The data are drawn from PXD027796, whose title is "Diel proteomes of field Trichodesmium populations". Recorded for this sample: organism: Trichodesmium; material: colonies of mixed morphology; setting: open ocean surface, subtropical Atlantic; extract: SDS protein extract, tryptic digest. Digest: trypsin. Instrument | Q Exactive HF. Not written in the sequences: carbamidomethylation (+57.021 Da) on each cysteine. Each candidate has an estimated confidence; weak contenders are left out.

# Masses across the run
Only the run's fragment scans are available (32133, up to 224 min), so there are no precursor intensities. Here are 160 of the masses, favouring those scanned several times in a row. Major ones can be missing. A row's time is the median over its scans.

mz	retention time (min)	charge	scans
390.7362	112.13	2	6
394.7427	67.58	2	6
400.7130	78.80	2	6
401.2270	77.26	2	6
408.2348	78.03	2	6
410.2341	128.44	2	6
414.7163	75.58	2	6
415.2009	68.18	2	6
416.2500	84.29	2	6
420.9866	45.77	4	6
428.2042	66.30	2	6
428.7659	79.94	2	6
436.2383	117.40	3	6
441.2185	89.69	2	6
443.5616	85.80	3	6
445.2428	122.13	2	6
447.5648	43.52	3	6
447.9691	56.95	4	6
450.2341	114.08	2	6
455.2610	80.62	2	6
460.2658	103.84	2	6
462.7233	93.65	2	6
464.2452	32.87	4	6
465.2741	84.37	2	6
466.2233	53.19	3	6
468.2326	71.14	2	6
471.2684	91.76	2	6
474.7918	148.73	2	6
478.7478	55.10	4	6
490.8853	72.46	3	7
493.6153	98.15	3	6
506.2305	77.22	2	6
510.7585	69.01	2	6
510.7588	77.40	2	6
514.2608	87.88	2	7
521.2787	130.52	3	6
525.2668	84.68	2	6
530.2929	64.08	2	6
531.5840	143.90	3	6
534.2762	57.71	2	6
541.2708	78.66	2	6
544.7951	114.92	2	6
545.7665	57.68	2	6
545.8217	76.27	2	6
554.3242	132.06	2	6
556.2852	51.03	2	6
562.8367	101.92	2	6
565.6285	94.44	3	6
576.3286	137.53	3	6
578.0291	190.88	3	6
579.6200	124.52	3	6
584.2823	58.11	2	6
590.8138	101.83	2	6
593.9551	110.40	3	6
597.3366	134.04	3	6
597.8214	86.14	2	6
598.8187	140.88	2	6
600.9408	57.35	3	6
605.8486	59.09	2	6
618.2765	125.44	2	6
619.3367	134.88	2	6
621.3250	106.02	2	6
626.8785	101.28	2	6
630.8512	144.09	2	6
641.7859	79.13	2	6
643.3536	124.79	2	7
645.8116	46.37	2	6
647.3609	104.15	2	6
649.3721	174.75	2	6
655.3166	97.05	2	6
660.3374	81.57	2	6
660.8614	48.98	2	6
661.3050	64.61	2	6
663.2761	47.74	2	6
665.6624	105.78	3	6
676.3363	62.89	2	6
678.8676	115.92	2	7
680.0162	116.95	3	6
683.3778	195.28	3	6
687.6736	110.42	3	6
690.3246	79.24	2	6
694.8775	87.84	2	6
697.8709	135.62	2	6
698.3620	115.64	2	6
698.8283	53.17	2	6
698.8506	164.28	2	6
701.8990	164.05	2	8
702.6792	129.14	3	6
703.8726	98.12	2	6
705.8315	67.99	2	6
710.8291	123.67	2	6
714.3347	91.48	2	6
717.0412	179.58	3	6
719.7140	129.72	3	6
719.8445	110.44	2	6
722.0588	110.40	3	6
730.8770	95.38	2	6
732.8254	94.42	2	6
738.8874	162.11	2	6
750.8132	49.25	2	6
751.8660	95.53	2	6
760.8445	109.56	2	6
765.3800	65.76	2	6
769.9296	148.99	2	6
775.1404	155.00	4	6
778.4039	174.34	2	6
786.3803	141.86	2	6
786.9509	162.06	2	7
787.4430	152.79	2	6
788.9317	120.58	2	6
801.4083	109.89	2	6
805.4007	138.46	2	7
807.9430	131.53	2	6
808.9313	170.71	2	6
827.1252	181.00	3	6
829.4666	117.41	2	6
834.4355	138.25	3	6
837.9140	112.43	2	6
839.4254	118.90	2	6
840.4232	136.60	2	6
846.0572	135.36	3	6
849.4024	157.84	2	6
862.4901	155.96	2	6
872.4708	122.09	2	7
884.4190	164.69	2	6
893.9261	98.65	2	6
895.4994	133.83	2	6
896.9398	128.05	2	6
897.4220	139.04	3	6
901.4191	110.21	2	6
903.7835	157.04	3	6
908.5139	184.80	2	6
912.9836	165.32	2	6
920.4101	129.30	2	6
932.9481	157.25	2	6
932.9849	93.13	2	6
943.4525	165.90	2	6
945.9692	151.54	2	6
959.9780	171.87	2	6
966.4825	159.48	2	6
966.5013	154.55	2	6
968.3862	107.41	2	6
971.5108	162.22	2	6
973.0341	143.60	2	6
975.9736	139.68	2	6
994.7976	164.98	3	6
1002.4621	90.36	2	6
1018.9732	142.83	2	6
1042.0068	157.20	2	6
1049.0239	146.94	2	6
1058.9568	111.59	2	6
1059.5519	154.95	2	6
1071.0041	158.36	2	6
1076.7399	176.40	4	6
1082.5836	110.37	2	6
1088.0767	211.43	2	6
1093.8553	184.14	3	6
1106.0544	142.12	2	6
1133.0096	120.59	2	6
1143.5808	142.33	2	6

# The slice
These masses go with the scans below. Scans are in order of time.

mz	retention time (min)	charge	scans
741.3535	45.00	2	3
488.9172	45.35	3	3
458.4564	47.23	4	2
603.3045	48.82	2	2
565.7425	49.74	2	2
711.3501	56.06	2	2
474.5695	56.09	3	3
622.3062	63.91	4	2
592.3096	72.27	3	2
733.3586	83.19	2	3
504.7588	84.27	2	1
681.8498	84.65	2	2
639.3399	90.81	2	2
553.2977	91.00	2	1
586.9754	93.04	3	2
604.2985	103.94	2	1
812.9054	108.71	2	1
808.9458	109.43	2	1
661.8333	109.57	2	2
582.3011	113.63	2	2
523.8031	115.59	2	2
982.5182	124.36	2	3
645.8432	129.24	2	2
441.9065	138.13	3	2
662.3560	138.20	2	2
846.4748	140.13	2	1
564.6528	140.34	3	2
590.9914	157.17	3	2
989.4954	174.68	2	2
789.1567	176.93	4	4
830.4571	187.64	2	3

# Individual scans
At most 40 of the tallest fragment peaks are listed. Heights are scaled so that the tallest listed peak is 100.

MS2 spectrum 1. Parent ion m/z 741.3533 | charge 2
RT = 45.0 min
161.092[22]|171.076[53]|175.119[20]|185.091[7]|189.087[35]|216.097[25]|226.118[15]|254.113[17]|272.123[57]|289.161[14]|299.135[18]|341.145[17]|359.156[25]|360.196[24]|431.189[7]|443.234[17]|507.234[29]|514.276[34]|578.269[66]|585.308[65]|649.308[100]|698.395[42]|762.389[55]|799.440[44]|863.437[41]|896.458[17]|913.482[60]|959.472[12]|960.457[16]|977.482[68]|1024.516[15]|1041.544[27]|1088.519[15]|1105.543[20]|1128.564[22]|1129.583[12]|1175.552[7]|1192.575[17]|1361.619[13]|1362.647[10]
Ranking: {"STTSQNTLAAM(+15.99)ANR": 0.99}
Peak identities:
161.092[22] a2|171.076[53] b2-18|175.119[20] y1|185.091[7] ?|189.087[35] b2|216.097[25] internal-SQ|226.118[15] ?|254.113[17] ?|272.123[57] b3-18|289.161[14] y2|299.135[18] ?|341.145[17] ?|359.156[25] b4-18|360.196[24] y3|431.189[7] internal-TSQN|443.234[17] y4-64|507.234[29] y4|514.276[34] y5-64|578.269[66] y5|585.308[65] y6-64|649.308[100] y6|698.395[42] y7-64|762.389[55] y7|799.440[44] y8-64|863.437[41] y8|896.458[17] ?|913.482[60] y9-64|959.472[12] y9-18|960.457[16] y9-17|977.482[68] y9|1024.516[15] ?|1041.544[27] y10-64|1088.519[15] y10-17|1105.543[20] y10|1128.564[22] ?|1129.583[12] ?|1175.552[7] ?|1192.575[17] y11|1361.619[13] ?|1362.647[10] ?

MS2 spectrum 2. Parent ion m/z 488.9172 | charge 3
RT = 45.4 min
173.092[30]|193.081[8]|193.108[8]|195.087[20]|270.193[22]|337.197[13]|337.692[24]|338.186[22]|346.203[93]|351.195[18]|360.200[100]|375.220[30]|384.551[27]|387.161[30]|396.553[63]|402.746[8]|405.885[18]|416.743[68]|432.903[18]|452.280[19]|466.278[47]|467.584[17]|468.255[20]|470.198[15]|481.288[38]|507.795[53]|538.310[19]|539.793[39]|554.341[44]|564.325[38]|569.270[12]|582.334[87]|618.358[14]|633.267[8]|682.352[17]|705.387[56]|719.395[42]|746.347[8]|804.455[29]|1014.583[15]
Ranking: {"RLPNTHLVM(+15.99)HGSS": 0.99}
Peak identities:
173.092[30] ?|193.081[8] y2|193.108[8] ?|195.087[20] internal-HG|270.193[22] b2|337.197[13] ?|337.692[24] ?|338.186[22] ?|346.203[93] ?|351.195[18] b6-18(2+)|360.200[100] b6(2+)|375.220[30] ?|384.551[27] ?|387.161[30] y4|396.553[63] ?|402.746[8] ?|405.885[18] ?|416.743[68] b7(2+)|432.903[18] ?|452.280[19] ?|466.278[47] b8(2+)|467.584[17] precursor-64(3+)|468.255[20] ?|470.198[15] y5-64|481.288[38] b4|507.795[53] ?|538.310[19] ?|539.793[39] b9(2+)|554.341[44] a5|564.325[38] b5-18|569.270[12] y6-64|582.334[87] b5|618.358[14] ?|633.267[8] y6|682.352[17] y7-64|705.387[56] ?|719.395[42] b6|746.347[8] y7|804.455[29] ?|1014.583[15] b9-64

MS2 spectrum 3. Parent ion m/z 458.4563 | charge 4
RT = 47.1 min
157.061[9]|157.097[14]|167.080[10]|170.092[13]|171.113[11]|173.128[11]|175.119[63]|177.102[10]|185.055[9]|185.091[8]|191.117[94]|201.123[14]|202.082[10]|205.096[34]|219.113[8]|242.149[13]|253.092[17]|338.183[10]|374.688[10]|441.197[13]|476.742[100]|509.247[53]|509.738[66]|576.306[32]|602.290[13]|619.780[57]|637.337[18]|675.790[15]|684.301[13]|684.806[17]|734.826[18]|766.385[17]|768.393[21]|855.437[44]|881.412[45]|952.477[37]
Ranking: {"FGGTTEGYHDEKGNYR": 0.99}
Peak identities:
157.061[9] ?|157.097[14] ?|167.080[10] ?|170.092[13] ?|171.113[11] ?|173.128[11] ?|175.119[63] y1|177.102[10] a2|185.055[9] ?|185.091[8] ?|191.117[94] ?|201.123[14] ?|202.082[10] ?|205.096[34] b2|219.113[8] ?|242.149[13] ?|253.092[17] internal-HD|338.183[10] y2|374.688[10] y6-18(2+)|441.197[13] ?|476.742[100] ?|509.247[53] y4|509.738[66] y8(2+)|576.306[32] ?|602.290[13] ?|619.780[57] y10(2+)|637.337[18] y5|675.790[15] y11-17(2+)|684.301[13] y11(2+)|684.806[17] y11(2+) isotope|734.826[18] y12(2+)|766.385[17] y6|768.393[21] ?|855.437[44] ?|881.412[45] y7|952.477[37] ?

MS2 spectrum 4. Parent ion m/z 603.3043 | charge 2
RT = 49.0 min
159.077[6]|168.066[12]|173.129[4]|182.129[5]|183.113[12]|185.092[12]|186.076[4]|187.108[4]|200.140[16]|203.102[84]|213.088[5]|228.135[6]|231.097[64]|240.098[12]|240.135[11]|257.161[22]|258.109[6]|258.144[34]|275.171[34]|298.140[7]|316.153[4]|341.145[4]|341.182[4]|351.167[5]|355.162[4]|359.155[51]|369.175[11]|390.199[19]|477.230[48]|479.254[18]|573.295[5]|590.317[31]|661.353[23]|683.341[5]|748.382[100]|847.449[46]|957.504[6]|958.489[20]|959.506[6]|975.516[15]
Ranking: {"TEQVSALSDQK": 0.99}
Peak identities:
159.077[6] internal-SA|168.066[12] ?|173.129[4] ?|182.129[5] ?|183.113[12] ?|185.092[12] ?|186.076[4] ?|187.108[4] internal-VS|200.140[16] internal-QV-28|203.102[84] a2|213.088[5] b2-18|228.135[6] internal-QV|231.097[64] b2|240.098[12] internal-EQ-18|240.135[11] ?|257.161[22] y2-18|258.109[6] internal-EQ|258.144[34] y2-17|275.171[34] y2|298.140[7] ?|316.153[4] ?|341.145[4] b3-18|341.182[4] ?|351.167[5] ?|355.162[4] ?|359.155[51] b3|369.175[11] ?|390.199[19] y3|477.230[48] y4|479.254[18] y9-18(2+)|573.295[5] y5-17|590.317[31] y5|661.353[23] y6|683.341[5] ?|748.382[100] y7|847.449[46] y8|957.504[6] y9-18|958.489[20] y9-17|959.506[6] ?|975.516[15] y9

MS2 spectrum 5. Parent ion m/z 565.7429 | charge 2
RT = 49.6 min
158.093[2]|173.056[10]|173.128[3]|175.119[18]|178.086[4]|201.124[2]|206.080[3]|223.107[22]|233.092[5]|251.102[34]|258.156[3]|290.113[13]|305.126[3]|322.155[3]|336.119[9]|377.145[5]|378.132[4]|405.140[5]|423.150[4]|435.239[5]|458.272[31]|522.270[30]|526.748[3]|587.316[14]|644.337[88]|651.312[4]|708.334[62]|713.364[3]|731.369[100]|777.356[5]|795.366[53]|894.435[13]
Ranking: {"GDYSGESLM(+15.99)R": 0.99}
Peak identities:
158.093[2] y1-17|173.056[10] b2|173.128[3] ?|175.119[18] y1|178.086[4] ?|201.124[2] ?|206.080[3] ?|223.107[22] ?|233.092[5] ?|251.102[34] ?|258.156[3] y2-64|290.113[13] ?|305.126[3] y2-17|322.155[3] y2|336.119[9] b3|377.145[5] ?|378.132[4] ?|405.140[5] b4-18|423.150[4] b4|435.239[5] y3|458.272[31] y4-64|522.270[30] y4|526.748[3] ?|587.316[14] y5-64|644.337[88] y6-64|651.312[4] y5|708.334[62] y6|713.364[3] ?|731.369[100] y7-64|777.356[5] y7-18|795.366[53] y7|894.435[13] y8-64

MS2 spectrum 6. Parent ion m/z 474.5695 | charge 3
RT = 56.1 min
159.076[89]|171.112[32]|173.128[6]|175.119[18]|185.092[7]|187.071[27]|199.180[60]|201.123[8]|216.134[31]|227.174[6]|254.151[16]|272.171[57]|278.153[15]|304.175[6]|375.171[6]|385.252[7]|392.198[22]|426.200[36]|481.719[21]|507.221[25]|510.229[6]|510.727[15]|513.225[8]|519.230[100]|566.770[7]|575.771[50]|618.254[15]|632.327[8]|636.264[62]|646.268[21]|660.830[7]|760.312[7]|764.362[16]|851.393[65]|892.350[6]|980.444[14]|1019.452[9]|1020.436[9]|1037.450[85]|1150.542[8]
Ranking: {"TGLIGESKEDNMK": 0.99}
Peak identities:
159.076[89] b2|171.112[32] internal-GL|173.128[6] ?|175.119[18] ?|185.092[7] ?|187.071[27] internal-GE|199.180[60] internal-LI-28|201.123[8] ?|216.134[31] internal-SK|227.174[6] internal-LI|254.151[16] b3-18|272.171[57] ?|278.153[15] y2|304.175[6] ?|375.171[6] y3-17|385.252[7] ?|392.198[22] y3|426.200[36] y7(2+)|481.719[21] y8-18(2+)|507.221[25] y4|510.229[6] y9-18(2+)|510.727[15] y9-17(2+)|513.225[8] ?|519.230[100] y9(2+)|566.770[7] y10-18(2+)|575.771[50] y10(2+)|618.254[15] y5-18|632.327[8] y11(2+)|636.264[62] y5|646.268[21] ?|660.830[7] y12(2+)|760.312[7] ?|764.362[16] y6|851.393[65] y7|892.350[6] ?|980.444[14] y8|1019.452[9] y9-18|1020.436[9] y9-17|1037.450[85] y9|1150.542[8] y10

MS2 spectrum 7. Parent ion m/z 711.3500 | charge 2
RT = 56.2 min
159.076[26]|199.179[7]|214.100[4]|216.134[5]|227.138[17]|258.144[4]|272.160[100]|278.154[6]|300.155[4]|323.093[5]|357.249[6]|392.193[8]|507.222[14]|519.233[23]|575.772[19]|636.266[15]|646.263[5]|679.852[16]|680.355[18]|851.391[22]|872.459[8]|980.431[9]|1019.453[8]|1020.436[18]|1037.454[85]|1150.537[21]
The same neutral mass as scan 6, at another charge and at about the same time. Shared peaks include scan 6's y4, y5, y7, y8, y9, y9(2+), y10 and y10(2+).
Ranking: {"TGLIGESKEDNMK": 0.99}
Peak identities:
159.076[26] b2|199.179[7] ?|214.100[4] ?|216.134[5] internal-SK|227.138[17] ?|258.144[4] internal-KE|272.160[100] b3|278.154[6] y2|300.155[4] internal-IGE|323.093[5] ?|357.249[6] ?|392.193[8] y3|507.222[14] y4|519.233[23] y9(2+)|575.772[19] y10(2+)|636.266[15] y5|646.263[5] ?|679.852[16] ?|680.355[18] ?|851.391[22] y7|872.459[8] ?|980.431[9] y8|1019.453[8] y9-18|1020.436[18] y9-17|1037.454[85] y9|1150.537[21] y10

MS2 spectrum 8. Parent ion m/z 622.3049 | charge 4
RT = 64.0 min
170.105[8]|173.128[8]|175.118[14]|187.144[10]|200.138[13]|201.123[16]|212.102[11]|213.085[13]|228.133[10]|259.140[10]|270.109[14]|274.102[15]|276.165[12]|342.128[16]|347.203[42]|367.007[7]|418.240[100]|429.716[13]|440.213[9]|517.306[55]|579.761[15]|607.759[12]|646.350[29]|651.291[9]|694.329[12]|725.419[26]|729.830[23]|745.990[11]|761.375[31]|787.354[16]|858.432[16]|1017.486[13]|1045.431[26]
Ranking: {"GSPNKADTHDVHGAALGPDEVAATR": 0.90}
Peak identities:
170.105[8] ?|173.128[8] ?|175.118[14] y1|187.144[10] ?|200.138[13] internal-KA|201.123[16] ?|212.102[11] internal-PN|213.085[13] internal-PD|228.133[10] ?|259.140[10] y2-17|270.109[14] internal-GPD|274.102[15] ?|276.165[12] y2|342.128[16] internal-PDE|347.203[42] y3|367.007[7] ?|418.240[100] y4|429.716[13] y8(2+)|440.213[9] ?|517.306[55] y5|579.761[15] ?|607.759[12] ?|646.350[29] y6|651.291[9] ?|694.329[12] ?|725.419[26] ?|729.830[23] b15(2+)|745.990[11] ?|761.375[31] y7|787.354[16] ?|858.432[16] y8|1017.486[13] ?|1045.431[26] ?

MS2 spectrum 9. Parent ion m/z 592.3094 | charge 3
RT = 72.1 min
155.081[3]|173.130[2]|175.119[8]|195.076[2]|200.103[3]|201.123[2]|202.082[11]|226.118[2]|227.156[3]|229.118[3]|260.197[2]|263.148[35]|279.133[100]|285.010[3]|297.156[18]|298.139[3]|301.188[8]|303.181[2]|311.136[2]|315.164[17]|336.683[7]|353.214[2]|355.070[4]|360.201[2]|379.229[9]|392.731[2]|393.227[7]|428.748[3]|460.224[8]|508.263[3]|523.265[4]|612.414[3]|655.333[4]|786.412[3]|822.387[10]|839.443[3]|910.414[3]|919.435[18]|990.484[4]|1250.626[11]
Ranking: no confident match

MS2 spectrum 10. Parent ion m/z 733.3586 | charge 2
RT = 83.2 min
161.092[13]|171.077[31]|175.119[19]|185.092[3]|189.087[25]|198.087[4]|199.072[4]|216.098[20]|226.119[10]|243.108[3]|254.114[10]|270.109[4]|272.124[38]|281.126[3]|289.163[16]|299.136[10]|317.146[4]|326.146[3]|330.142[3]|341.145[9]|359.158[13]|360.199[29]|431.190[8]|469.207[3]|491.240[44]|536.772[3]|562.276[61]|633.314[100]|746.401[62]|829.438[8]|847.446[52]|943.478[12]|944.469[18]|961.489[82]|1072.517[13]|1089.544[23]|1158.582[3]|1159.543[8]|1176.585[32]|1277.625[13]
Compared with scan 1, the neutral mass is about 15.99 Da lighter. Shared peaks include that scan's b2, y1, y2 and y3. Moved by the same mass: that scan's y4 to 491.24, y5 to 562.28, y6 to 633.31, y7 to 746.40, y8 to 847.45.
Ranking: {"STTSQNTLAAMANR": 0.99}
Peak identities:
161.092[13] a2|171.077[31] b2-18|175.119[19] y1|185.092[3] ?|189.087[25] b2|198.087[4] internal-SQ-18|199.072[4] ?|216.098[20] internal-SQ|226.119[10] ?|243.108[3] internal-QN|254.114[10] ?|270.109[4] ?|272.124[38] b3-18|281.126[3] ?|289.163[16] y2|299.136[10] internal-TSQ-18|317.146[4] internal-TSQ|326.146[3] ?|330.142[3] internal-SQN|341.145[9] ?|359.158[13] b4-18|360.199[29] y3|431.190[8] internal-TSQN|469.207[3] ?|491.240[44] y4|536.772[3] ?|562.276[61] y5|633.314[100] y6|746.401[62] y7|829.438[8] y8-18|847.446[52] y8|943.478[12] y9-18|944.469[18] y9-17|961.489[82] y9|1072.517[13] y10-17|1089.544[23] y10|1158.582[3] ?|1159.543[8] b12-18|1176.585[32] y11|1277.625[13] y12

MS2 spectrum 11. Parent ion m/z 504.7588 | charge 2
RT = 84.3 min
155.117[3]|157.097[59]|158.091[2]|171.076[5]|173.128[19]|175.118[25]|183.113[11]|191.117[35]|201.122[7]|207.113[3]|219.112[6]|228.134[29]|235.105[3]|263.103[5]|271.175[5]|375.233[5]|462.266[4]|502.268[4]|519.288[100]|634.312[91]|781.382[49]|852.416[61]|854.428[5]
Ranking: {"GVAFDGSSIR": 0.99}
Peak identities:
155.117[3] ?|157.097[59] b2|158.091[2] y1-17|171.076[5] ?|173.128[19] internal-SI-28|175.118[25] y1|183.113[11] internal-SI-18|191.117[35] internal-AF-28|201.122[7] internal-SI|207.113[3] ?|219.112[6] internal-AF|228.134[29] b3|235.105[3] internal-FD-28|263.103[5] internal-FD|271.175[5] y2-17|375.233[5] y3|462.266[4] y4|502.268[4] ?|519.288[100] y5|634.312[91] y6|781.382[49] y7|852.416[61] y8|854.428[5] ?

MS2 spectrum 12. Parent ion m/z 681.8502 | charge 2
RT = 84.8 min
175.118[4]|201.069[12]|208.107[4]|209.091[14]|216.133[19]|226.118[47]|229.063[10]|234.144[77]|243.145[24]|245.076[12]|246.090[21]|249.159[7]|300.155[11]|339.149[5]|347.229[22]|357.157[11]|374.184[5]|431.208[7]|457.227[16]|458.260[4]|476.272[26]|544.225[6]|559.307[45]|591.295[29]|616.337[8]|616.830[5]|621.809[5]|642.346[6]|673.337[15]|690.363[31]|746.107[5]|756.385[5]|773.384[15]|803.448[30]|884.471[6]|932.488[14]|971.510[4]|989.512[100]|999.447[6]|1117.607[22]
Ranking: {"MNKGELVDEISK": 0.99}
Peak identities:
175.118[4] ?|201.069[12] ?|208.107[4] ?|209.091[14] ?|216.133[19] y2-18|226.118[47] ?|229.063[10] b2-17|234.144[77] y2|243.145[24] internal-NK|245.076[12] internal-DE|246.090[21] b2|249.159[7] ?|300.155[11] internal-GEL|339.149[5] ?|347.229[22] y3|357.157[11] b3-17|374.184[5] b3|431.208[7] b4|457.227[16] internal-ELVD|458.260[4] y4-18|476.272[26] y4|544.225[6] ?|559.307[45] y10(2+)|591.295[29] y5|616.337[8] y11(2+)|616.830[5] ?|621.809[5] ?|642.346[6] ?|673.337[15] b6|690.363[31] y6|746.107[5] ?|756.385[5] ?|773.384[15] ?|803.448[30] y7|884.471[6] ?|932.488[14] y8|971.510[4] y9-18|989.512[100] y9|999.447[6] b9-17|1117.607[22] y10

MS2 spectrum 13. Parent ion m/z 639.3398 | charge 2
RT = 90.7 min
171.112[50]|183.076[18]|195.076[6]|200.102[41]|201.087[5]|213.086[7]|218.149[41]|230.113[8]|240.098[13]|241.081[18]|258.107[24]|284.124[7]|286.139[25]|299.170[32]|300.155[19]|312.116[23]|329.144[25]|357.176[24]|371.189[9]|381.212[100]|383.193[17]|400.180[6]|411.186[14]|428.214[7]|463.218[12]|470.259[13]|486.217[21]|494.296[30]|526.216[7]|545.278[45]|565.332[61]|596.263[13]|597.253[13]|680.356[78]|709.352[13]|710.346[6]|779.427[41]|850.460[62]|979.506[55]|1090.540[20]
Ranking: {"VAQEAVDAIYAK": 0.99}
Peak identities:
171.112[50] b2|183.076[18] internal-EA-18|195.076[6] ?|200.102[41] internal-AQ|201.087[5] internal-EA|213.086[7] ?|218.149[41] y2|230.113[8] internal-QE-28|240.098[13] internal-QE-18|241.081[18] ?|258.107[24] internal-QE|284.124[7] ?|286.139[25] internal-AVD|299.170[32] b3|300.155[19] internal-EAV|312.116[23] ?|329.144[25] internal-AQE|357.176[24] internal-AVDA|371.189[9] ?|381.212[100] y3|383.193[17] ?|400.180[6] internal-AQEA|411.186[14] b4-17|428.214[7] b4|463.218[12] internal-DAIY|470.259[13] ?|486.217[21] ?|494.296[30] y4|526.216[7] ?|545.278[45] y10-18(2+)|565.332[61] y5|596.263[13] ?|597.253[13] ?|680.356[78] y6|709.352[13] ?|710.346[6] ?|779.427[41] y7|850.460[62] y8|979.506[55] y9|1090.540[20] y10-17

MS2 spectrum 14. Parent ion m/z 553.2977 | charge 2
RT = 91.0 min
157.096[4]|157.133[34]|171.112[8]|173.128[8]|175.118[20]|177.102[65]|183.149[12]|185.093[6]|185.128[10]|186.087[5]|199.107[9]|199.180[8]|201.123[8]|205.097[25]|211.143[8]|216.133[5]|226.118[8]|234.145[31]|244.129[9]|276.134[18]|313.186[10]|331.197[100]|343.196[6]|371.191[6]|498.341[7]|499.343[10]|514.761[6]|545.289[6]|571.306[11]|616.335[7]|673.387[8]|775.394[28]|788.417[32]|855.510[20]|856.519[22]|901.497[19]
Ranking: {"GFLDKVDP(+15.99)AK": 0.65, "none of these": 0.35}
Peak identities:
157.096[4] internal-P(+15.99)A-28|157.133[34] ?|171.112[8] ?|173.128[8] ?|175.118[20] ?|177.102[65] a2|183.149[12] ?|185.093[6] internal-P(+15.99)A|185.128[10] ?|186.087[5] ?|199.107[9] ?|199.180[8] ?|201.123[8] y2-17|205.097[25] b2|211.143[8] ?|216.133[5] internal-DK-28|226.118[8] ?|234.145[31] ?|244.129[9] internal-DK|276.134[18] ?|313.186[10] y3-18|331.197[100] y3|343.196[6] internal-DKV|371.191[6] ?|498.341[7] ?|499.343[10] ?|514.761[6] ?|545.289[6] y5|571.306[11] ?|616.335[7] ?|673.387[8] y6|775.394[28] b7|788.417[32] y7|855.510[20] ?|856.519[22] ?|901.497[19] y8

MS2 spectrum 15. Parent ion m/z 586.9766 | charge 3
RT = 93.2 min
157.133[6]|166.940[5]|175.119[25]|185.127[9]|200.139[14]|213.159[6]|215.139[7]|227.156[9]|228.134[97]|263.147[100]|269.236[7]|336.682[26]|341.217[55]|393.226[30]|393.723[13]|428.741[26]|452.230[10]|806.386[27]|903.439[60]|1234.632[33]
Ranking: {"RRPDFIAPGGNAFGQR": 0.90}
Peak identities:
157.133[6] internal-IA-28|166.940[5] ?|175.119[25] y1|185.127[9] internal-IA|200.139[14] ?|213.159[6] ?|215.139[7] ?|227.156[9] ?|228.134[97] ?|263.147[100] b4(2+)|269.236[7] ?|336.682[26] b5(2+)|341.217[55] ?|393.226[30] b6(2+)|393.723[13] ?|428.741[26] b7(2+)|452.230[10] y9(2+)|806.386[27] y8|903.439[60] y9|1234.632[33] y12

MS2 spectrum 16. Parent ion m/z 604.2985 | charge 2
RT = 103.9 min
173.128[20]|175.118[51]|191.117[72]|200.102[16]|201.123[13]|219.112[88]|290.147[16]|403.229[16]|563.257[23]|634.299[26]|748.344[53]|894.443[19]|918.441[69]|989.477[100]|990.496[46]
Ranking: {"FAAGLNACLDR": 0.99}
Peak identities:
173.128[20] ?|175.118[51] y1|191.117[72] a2|200.102[16] internal-AAG|201.123[13] ?|219.112[88] b2|290.147[16] b3|403.229[16] y3|563.257[23] y4|634.299[26] y5|748.344[53] y6|894.443[19] ?|918.441[69] b9|989.477[100] y9|990.496[46] ?

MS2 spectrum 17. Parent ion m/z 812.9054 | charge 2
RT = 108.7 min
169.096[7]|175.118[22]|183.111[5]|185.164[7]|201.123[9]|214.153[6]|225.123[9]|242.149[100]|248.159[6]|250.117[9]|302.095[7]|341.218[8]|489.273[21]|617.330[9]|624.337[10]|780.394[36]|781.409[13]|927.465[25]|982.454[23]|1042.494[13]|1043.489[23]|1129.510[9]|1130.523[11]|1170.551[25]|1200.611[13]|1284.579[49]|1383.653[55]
Ranking: {"IQVNQDFYQSQVR": 0.99}
Peak identities:
169.096[7] ?|175.118[22] y1|183.111[5] ?|185.164[7] ?|201.123[9] ?|214.153[6] a2|225.123[9] b2-17|242.149[100] b2|248.159[6] ?|250.117[9] ?|302.095[7] ?|341.218[8] b3|489.273[21] y4|617.330[9] y5|624.337[10] ?|780.394[36] y6|781.409[13] ?|927.465[25] y7|982.454[23] ?|1042.494[13] y8|1043.489[23] ?|1129.510[9] ?|1130.523[11] ?|1170.551[25] y9|1200.611[13] ?|1284.579[49] y10|1383.653[55] y11

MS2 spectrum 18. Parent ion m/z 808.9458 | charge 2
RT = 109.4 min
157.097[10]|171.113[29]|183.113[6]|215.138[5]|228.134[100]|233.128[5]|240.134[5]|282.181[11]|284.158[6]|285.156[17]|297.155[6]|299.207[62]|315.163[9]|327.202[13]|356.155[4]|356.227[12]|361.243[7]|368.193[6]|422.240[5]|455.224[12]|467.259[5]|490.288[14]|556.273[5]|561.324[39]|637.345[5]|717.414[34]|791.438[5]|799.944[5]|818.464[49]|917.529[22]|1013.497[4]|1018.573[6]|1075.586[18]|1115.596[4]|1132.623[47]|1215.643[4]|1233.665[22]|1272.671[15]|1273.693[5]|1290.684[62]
Ranking: {"VAGVGTGGTVTGVAETIK": 0.99}
Peak identities:
157.097[10] internal-GV|171.113[29] b2|183.113[6] ?|215.138[5] internal-TI|228.134[100] b3|233.128[5] ?|240.134[5] ?|282.181[11] ?|284.158[6] ?|285.156[17] internal-AGVG|297.155[6] ?|299.207[62] a4|315.163[9] internal-GVGT|327.202[13] b4|356.155[4] ?|356.227[12] ?|361.243[7] y3|368.193[6] ?|422.240[5] ?|455.224[12] ?|467.259[5] b6-18|490.288[14] y4|556.273[5] ?|561.324[39] y5|637.345[5] ?|717.414[34] y7|791.438[5] ?|799.944[5] precursor-18(2+)|818.464[49] y8|917.529[22] y9|1013.497[4] ?|1018.573[6] y10|1075.586[18] y11|1115.596[4] y12-17|1132.623[47] y12|1215.643[4] y13-18|1233.665[22] y13|1272.671[15] y14-18|1273.693[5] ?|1290.684[62] y14

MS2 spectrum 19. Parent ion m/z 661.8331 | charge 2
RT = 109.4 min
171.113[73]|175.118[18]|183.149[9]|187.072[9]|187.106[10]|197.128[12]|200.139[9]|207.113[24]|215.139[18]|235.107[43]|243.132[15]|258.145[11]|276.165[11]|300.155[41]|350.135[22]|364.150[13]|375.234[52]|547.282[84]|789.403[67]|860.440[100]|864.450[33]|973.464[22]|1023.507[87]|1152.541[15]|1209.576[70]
Ranking: {"IGEYAELGDVTR": 0.99}
Peak identities:
171.113[73] b2|175.118[18] y1|183.149[9] ?|187.072[9] internal-GE|187.106[10] ?|197.128[12] ?|200.139[9] ?|207.113[24] internal-YA-28|215.139[18] internal-EL-28|235.107[43] internal-YA|243.132[15] internal-EL|258.145[11] ?|276.165[11] y2|300.155[41] b3|350.135[22] internal-GEY|364.150[13] internal-EYA|375.234[52] y3|547.282[84] y5|789.403[67] y7|860.440[100] y8|864.450[33] ?|973.464[22] ?|1023.507[87] y9|1152.541[15] y10|1209.576[70] y11

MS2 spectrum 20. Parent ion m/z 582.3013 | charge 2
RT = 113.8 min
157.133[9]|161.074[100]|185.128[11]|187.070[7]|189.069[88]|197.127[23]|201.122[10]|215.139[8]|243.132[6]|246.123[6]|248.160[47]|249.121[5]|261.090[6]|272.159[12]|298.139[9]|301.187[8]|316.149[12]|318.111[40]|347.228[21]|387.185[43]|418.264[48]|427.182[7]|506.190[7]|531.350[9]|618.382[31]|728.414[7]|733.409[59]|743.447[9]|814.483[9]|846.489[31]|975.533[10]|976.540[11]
Ranking: {"GMELDSIAVTK": 0.99}
Peak identities:
157.133[9] internal-IA-28|161.074[100] a2|185.128[11] internal-IA|187.070[7] ?|189.069[88] b2|197.127[23] ?|201.122[10] internal-SI|215.139[8] internal-EL-28|243.132[6] internal-EL|246.123[6] ?|248.160[47] y2|249.121[5] ?|261.090[6] internal-ME|272.159[12] internal-SIA|298.139[9] internal-LDS-18|301.187[8] ?|316.149[12] internal-LDS|318.111[40] b3|347.228[21] y3|387.185[43] internal-DSIA|418.264[48] y4|427.182[7] ?|506.190[7] ?|531.350[9] y5|618.382[31] y6|728.414[7] ?|733.409[59] y7|743.447[9] ?|814.483[9] ?|846.489[31] y8|975.533[10] y9|976.540[11] y9 isotope

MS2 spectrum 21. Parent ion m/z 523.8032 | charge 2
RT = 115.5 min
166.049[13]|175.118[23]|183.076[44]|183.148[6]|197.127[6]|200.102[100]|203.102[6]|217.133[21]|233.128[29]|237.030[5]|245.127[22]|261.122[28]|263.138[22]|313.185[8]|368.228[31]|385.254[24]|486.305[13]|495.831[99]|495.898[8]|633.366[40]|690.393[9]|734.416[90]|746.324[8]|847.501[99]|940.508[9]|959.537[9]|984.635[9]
Ranking: {"AQLTFTPIR": 0.99}
Peak identities:
166.049[13] ?|175.118[23] y1|183.076[44] b2-17|183.148[6] ?|197.127[6] ?|200.102[100] b2|203.102[6] ?|217.133[21] ?|233.128[29] ?|237.030[5] ?|245.127[22] ?|261.122[28] ?|263.138[22] ?|313.185[8] b3|368.228[31] y3-17|385.254[24] y3|486.305[13] y4|495.831[99] ?|495.898[8] ?|633.366[40] y5|690.393[9] ?|734.416[90] y6|746.324[8] ?|847.501[99] y7|940.508[9] ?|959.537[9] ?|984.635[9] ?

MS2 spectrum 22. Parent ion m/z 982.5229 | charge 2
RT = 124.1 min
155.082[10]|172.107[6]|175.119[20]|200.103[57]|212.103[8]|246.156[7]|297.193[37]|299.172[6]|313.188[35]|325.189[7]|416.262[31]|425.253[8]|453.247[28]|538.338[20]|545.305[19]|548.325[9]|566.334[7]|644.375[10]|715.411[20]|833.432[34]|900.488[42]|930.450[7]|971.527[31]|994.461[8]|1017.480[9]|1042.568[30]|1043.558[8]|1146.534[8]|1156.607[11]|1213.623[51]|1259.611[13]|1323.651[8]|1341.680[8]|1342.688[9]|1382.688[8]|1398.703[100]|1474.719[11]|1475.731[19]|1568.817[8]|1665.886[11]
Ranking: {"GAIGPGIGQGNAAGQAVEGIAR": 0.99}
Peak identities:
155.082[10] internal-GP|172.107[6] internal-QA-28|175.119[20] y1|200.103[57] internal-QA|212.103[8] internal-GPG|246.156[7] y2|297.193[37] ?|299.172[6] b4|313.188[35] ?|325.189[7] internal-IGPG|416.262[31] y4|425.253[8] a6|453.247[28] b6|538.338[20] a7|545.305[19] y5|548.325[9] b7-18|566.334[7] b7|644.375[10] y6|715.411[20] y7|833.432[34] y18(2+)|900.488[42] y9|930.450[7] ?|971.527[31] y10|994.461[8] ?|1017.480[9] ?|1042.568[30] y11|1043.558[8] ?|1146.534[8] ?|1156.607[11] y12|1213.623[51] y13|1259.611[13] ?|1323.651[8] ?|1341.680[8] y14|1342.688[9] y14 isotope|1382.688[8] ?|1398.703[100] y15|1474.719[11] ?|1475.731[19] ?|1568.817[8] y17|1665.886[11] y18

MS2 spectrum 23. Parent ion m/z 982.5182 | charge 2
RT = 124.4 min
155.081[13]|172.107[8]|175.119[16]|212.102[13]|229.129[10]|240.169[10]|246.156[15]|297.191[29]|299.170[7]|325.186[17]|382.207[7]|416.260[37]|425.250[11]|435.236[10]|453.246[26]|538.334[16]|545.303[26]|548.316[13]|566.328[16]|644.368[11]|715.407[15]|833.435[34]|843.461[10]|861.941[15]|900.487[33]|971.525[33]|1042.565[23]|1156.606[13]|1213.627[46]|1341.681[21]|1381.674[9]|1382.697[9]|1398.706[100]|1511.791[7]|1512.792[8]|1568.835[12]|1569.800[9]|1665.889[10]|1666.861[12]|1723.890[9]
The same precursor as scan 22 and at about the same time. Shared peaks include that scan's y9, y10, y11, y12, y13, y14, y15 and y18(2+).
Ranking: {"GAIGPGIGQGNAAGQAVEGIAR": 0.99}
Peak identities:
155.081[13] internal-GP|172.107[8] ?|175.119[16] y1|212.102[13] internal-GPG|229.129[10] y2-17|240.169[10] ?|246.156[15] y2|297.191[29] ?|299.170[7] b4|325.186[17] internal-IGPG|382.207[7] ?|416.260[37] y4|425.250[11] a6|435.236[10] b6-18|453.246[26] b6|538.334[16] a7|545.303[26] y5|548.316[13] b7-18|566.328[16] b7|644.368[11] y6|715.407[15] y7|833.435[34] y18(2+)|843.461[10] y8|861.941[15] y19(2+)|900.487[33] y9|971.525[33] y10|1042.565[23] y11|1156.606[13] y12|1213.627[46] y13|1341.681[21] y14|1381.674[9] y15-17|1382.697[9] ?|1398.706[100] y15|1511.791[7] y16|1512.792[8] y16 isotope|1568.835[12] ?|1569.800[9] ?|1665.889[10] ?|1666.861[12] ?|1723.890[9] ?

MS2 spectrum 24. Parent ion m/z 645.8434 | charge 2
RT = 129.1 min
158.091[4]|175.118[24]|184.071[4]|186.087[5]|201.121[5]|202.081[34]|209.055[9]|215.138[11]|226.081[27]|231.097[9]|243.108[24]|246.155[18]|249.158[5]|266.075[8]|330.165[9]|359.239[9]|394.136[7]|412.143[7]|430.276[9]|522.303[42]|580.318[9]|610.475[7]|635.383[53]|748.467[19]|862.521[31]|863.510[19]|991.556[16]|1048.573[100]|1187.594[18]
Ranking: {"NQGENLLYLAR": 0.99}
Peak identities:
158.091[4] y1-17|175.118[24] y1|184.071[4] ?|186.087[5] internal-QG|201.121[5] ?|202.081[34] ?|209.055[9] ?|215.138[11] ?|226.081[27] b2-17|231.097[9] ?|243.108[24] b2|246.155[18] y2|249.158[5] ?|266.075[8] ?|330.165[9] ?|359.239[9] y3|394.136[7] ?|412.143[7] b4-17|430.276[9] ?|522.303[42] y4|580.318[9] ?|610.475[7] ?|635.383[53] y5|748.467[19] y6|862.521[31] ?|863.510[19] ?|991.556[16] y8|1048.573[100] y9|1187.594[18] ?

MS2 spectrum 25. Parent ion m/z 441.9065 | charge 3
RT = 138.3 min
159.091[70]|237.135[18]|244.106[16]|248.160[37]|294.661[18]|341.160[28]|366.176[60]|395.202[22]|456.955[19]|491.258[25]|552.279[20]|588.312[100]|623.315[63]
Ranking: {"ASVHIDLPGWTK": 0.90}
Peak identities:
159.091[70] immonium W|237.135[18] internal-VH|244.106[16] internal-GW|248.160[37] y2|294.661[18] y5(2+)|341.160[28] internal-PGW|366.176[60] internal-HID|395.202[22] b4|456.955[19] ?|491.258[25] y4|552.279[20] ?|588.312[100] y5|623.315[63] b6

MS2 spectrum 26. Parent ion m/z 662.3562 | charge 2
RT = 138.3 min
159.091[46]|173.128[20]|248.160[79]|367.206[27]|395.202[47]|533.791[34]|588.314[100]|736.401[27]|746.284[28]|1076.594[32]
The same neutral mass as scan 25, at another charge and at about the same time. Shared peaks include scan 25's b4, y2 and y5.
Ranking: {"ASVHIDLPGWTK": 0.90}
Peak identities:
159.091[46] immonium W|173.128[20] ?|248.160[79] y2|367.206[27] a4|395.202[47] b4|533.791[34] y9(2+)|588.314[100] y5|736.401[27] b7|746.284[28] ?|1076.594[32] ?

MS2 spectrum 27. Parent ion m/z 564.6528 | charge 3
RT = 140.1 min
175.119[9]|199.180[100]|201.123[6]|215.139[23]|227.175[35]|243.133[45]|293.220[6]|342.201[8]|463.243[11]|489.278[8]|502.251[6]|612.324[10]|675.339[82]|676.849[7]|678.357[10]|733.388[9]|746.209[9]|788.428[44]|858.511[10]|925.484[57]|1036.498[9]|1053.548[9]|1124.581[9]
Ranking: {"LILEVAQHLGENTVR": 0.99}
Peak identities:
175.119[9] y1|199.180[100] a2|201.123[6] internal-TV|215.139[23] internal-LE-28|227.175[35] b2|243.133[45] internal-LE|293.220[6] ?|342.201[8] internal-LEV|463.243[11] y8(2+)|489.278[8] y4|502.251[6] ?|612.324[10] y11(2+)|675.339[82] y6|676.849[7] y12(2+)|678.357[10] ?|733.388[9] y13(2+)|746.209[9] ?|788.428[44] y7|858.511[10] ?|925.484[57] y8|1036.498[9] ?|1053.548[9] y9|1124.581[9] y10

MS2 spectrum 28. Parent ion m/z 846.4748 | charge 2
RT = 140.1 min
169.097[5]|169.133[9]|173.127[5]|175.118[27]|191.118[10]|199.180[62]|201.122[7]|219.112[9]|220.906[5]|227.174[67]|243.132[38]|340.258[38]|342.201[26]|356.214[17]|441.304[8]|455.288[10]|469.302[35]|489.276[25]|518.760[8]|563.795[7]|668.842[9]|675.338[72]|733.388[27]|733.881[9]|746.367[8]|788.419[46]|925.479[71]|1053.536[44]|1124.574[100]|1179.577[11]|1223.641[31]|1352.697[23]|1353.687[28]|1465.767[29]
Same neutral mass as scan 27, at another charge and at about the same time. The peaks in common include that scan's y1, y4, y6, y7, y8, y9, y10 and y13(2+).
Ranking: {"LILEVAQHLGENTVR": 0.99}
Peak identities:
169.097[5] ?|169.133[9] ?|173.127[5] internal-TV-28|175.118[27] y1|191.118[10] ?|199.180[62] a2|201.122[7] internal-TV|219.112[9] ?|220.906[5] ?|227.174[67] b2|243.132[38] internal-LE|340.258[38] b3|342.201[26] internal-LEV|356.214[17] internal-ILE|441.304[8] a4|455.288[10] ?|469.302[35] b4|489.276[25] y4|518.760[8] y9-17(2+)|563.795[7] ?|668.842[9] ?|675.338[72] y6|733.388[27] y13(2+)|733.881[9] ?|746.367[8] ?|788.419[46] y7|925.479[71] y8|1053.536[44] y9|1124.574[100] y10|1179.577[11] ?|1223.641[31] y11|1352.697[23] y12|1353.687[28] ?|1465.767[29] y13

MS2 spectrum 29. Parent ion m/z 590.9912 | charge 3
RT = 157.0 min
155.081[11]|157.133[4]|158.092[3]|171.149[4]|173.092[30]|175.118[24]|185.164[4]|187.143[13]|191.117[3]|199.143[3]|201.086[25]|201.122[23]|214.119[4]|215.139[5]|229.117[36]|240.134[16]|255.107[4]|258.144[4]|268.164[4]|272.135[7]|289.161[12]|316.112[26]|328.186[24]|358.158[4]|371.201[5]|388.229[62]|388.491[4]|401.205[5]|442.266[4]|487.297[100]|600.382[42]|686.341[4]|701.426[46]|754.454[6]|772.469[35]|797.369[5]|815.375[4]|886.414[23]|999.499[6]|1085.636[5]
Ranking: {"AEDIEKEALATLVVNR": 0.99}
Peak identities:
155.081[11] ?|157.133[4] ?|158.092[3] y1-17|171.149[4] internal-VV-28|173.092[30] a2|175.118[24] y1|185.164[4] ?|187.143[13] internal-TL-28|191.117[3] ?|199.143[3] internal-VV|201.086[25] b2|201.122[23] internal-DI-28|214.119[4] internal-VN|215.139[5] internal-TL|229.117[36] internal-DI|240.134[16] internal-EK-18|255.107[4] ?|258.144[4] internal-EK|268.164[4] ?|272.135[7] y2-17|289.161[12] y2|316.112[26] b3|328.186[24] ?|358.158[4] internal-EDI|371.201[5] y3-17|388.229[62] y3|388.491[4] ?|401.205[5] ?|442.266[4] internal-KEAL|487.297[100] y4|600.382[42] y5|686.341[4] b6|701.426[46] y6|754.454[6] y7-18|772.469[35] y7|797.369[5] b7-18|815.375[4] b7|886.414[23] b8|999.499[6] b9|1085.636[5] y10

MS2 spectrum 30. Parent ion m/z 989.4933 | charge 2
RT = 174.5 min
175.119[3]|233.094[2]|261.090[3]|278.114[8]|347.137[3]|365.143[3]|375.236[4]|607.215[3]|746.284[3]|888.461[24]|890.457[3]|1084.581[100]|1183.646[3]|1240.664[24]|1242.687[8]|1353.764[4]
Ranking: {"EMYNSLGVPVPGMVESIR": 0.90}
Peak identities:
175.119[3] y1|233.094[2] a2|261.090[3] b2|278.114[8] internal-YN|347.137[3] internal-YNS-18|365.143[3] internal-YNS|375.236[4] y3|607.215[3] b5-18|746.284[3] ?|888.461[24] y8|890.457[3] ?|1084.581[100] y10|1183.646[3] y11|1240.664[24] y12|1242.687[8] ?|1353.764[4] y13

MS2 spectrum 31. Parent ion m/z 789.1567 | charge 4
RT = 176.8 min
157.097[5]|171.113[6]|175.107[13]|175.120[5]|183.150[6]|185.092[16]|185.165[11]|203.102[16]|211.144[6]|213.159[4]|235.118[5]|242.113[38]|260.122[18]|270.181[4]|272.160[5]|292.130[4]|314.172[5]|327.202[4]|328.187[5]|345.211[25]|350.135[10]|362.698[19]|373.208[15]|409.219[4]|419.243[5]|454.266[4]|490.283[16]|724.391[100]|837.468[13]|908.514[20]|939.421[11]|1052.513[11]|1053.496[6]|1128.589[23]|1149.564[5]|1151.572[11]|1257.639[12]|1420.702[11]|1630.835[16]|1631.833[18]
Ranking: {"TTGIVLDSGDGVSHTVPIYEGFALPHAIMR": 0.90}
Peak identities:
157.097[5] internal-GV|171.113[6] internal-GI|175.107[13] a2|175.120[5] y1|183.150[6] internal-PI-28|185.092[16] b2-18|185.165[11] internal-IV-28|203.102[16] b2|211.144[6] internal-PI|213.159[4] internal-IV|235.118[5] internal-PH|242.113[38] b3-18|260.122[18] b3|270.181[4] internal-GIV|272.160[5] internal-TGI|292.130[4] ?|314.172[5] y5(2+)|327.202[4] ?|328.187[5] internal-VLD|345.211[25] a4|350.135[10] internal-YEG|362.698[19] y6(2+)|373.208[15] b4|409.219[4] ?|419.243[5] y3|454.266[4] b5-18|490.283[16] y4|724.391[100] y6|837.468[13] y7|908.514[20] y8|939.421[11] ?|1052.513[11] ?|1053.496[6] ?|1128.589[23] ?|1149.564[5] ?|1151.572[11] ?|1257.639[12] ?|1420.702[11] ?|1630.835[16] ?|1631.833[18] ?

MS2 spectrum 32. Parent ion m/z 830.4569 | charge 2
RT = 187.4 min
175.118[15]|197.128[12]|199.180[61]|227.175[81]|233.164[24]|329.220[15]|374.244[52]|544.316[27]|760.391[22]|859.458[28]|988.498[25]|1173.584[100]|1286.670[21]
Ranking: {"IIFLGQEVTD(+14.02)GLANR": 0.60, "IIFLGQEVTDGLANR(+14.02)": 0.20, "none of these": 0.20}
Positional isomers that this scan does not fully resolve.
Peak identities, taking the likeliest candidate:
175.118[15] y1|197.128[12] ?|199.180[61] a2|227.175[81] b2|233.164[24] ?|329.220[15] ?|374.244[52] b3|544.316[27] ?|760.391[22] y7|859.458[28] y8|988.498[25] y9|1173.584[100] y11|1286.670[21] y12

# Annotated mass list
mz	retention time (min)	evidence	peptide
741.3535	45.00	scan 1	STTSQNTLAAM(+15.99)ANR
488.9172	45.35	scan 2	RLPNTHLVM(+15.99)HGSS
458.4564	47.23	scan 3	FGGTTEGYHDEKGNYR
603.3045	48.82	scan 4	TEQVSALSDQK
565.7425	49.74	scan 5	GDYSGESLM(+15.99)R
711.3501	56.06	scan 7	TGLIGESKEDNMK
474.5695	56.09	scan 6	TGLIGESKEDNMK
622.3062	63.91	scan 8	GSPNKADTHDVHGAALGPDEVAATR
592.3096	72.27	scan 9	no label
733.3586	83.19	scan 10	STTSQNTLAAMANR
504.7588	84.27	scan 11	GVAFDGSSIR
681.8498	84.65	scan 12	MNKGELVDEISK
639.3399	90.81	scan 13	VAQEAVDAIYAK
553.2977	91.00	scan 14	GFLDKVDP(+15.99)AK (uncertain)
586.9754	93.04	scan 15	RRPDFIAPGGNAFGQR
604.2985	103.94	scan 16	FAAGLNACLDR
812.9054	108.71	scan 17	IQVNQDFYQSQVR
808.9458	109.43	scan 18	VAGVGTGGTVTGVAETIK
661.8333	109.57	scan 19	IGEYAELGDVTR
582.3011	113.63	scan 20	GMELDSIAVTK
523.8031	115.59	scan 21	AQLTFTPIR
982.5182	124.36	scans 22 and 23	GAIGPGIGQGNAAGQAVEGIAR
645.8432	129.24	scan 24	NQGENLLYLAR
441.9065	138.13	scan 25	ASVHIDLPGWTK
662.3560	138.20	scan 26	ASVHIDLPGWTK
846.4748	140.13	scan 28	LILEVAQHLGENTVR
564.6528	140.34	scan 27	LILEVAQHLGENTVR
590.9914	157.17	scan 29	AEDIEKEALATLVVNR
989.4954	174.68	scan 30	EMYNSLGVPVPGMVESIR
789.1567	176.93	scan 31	TTGIVLDSGDGVSHTVPIYEGFALPHAIMR
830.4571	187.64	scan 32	IIFLGQEVTD(+14.02)GLANR (uncertain)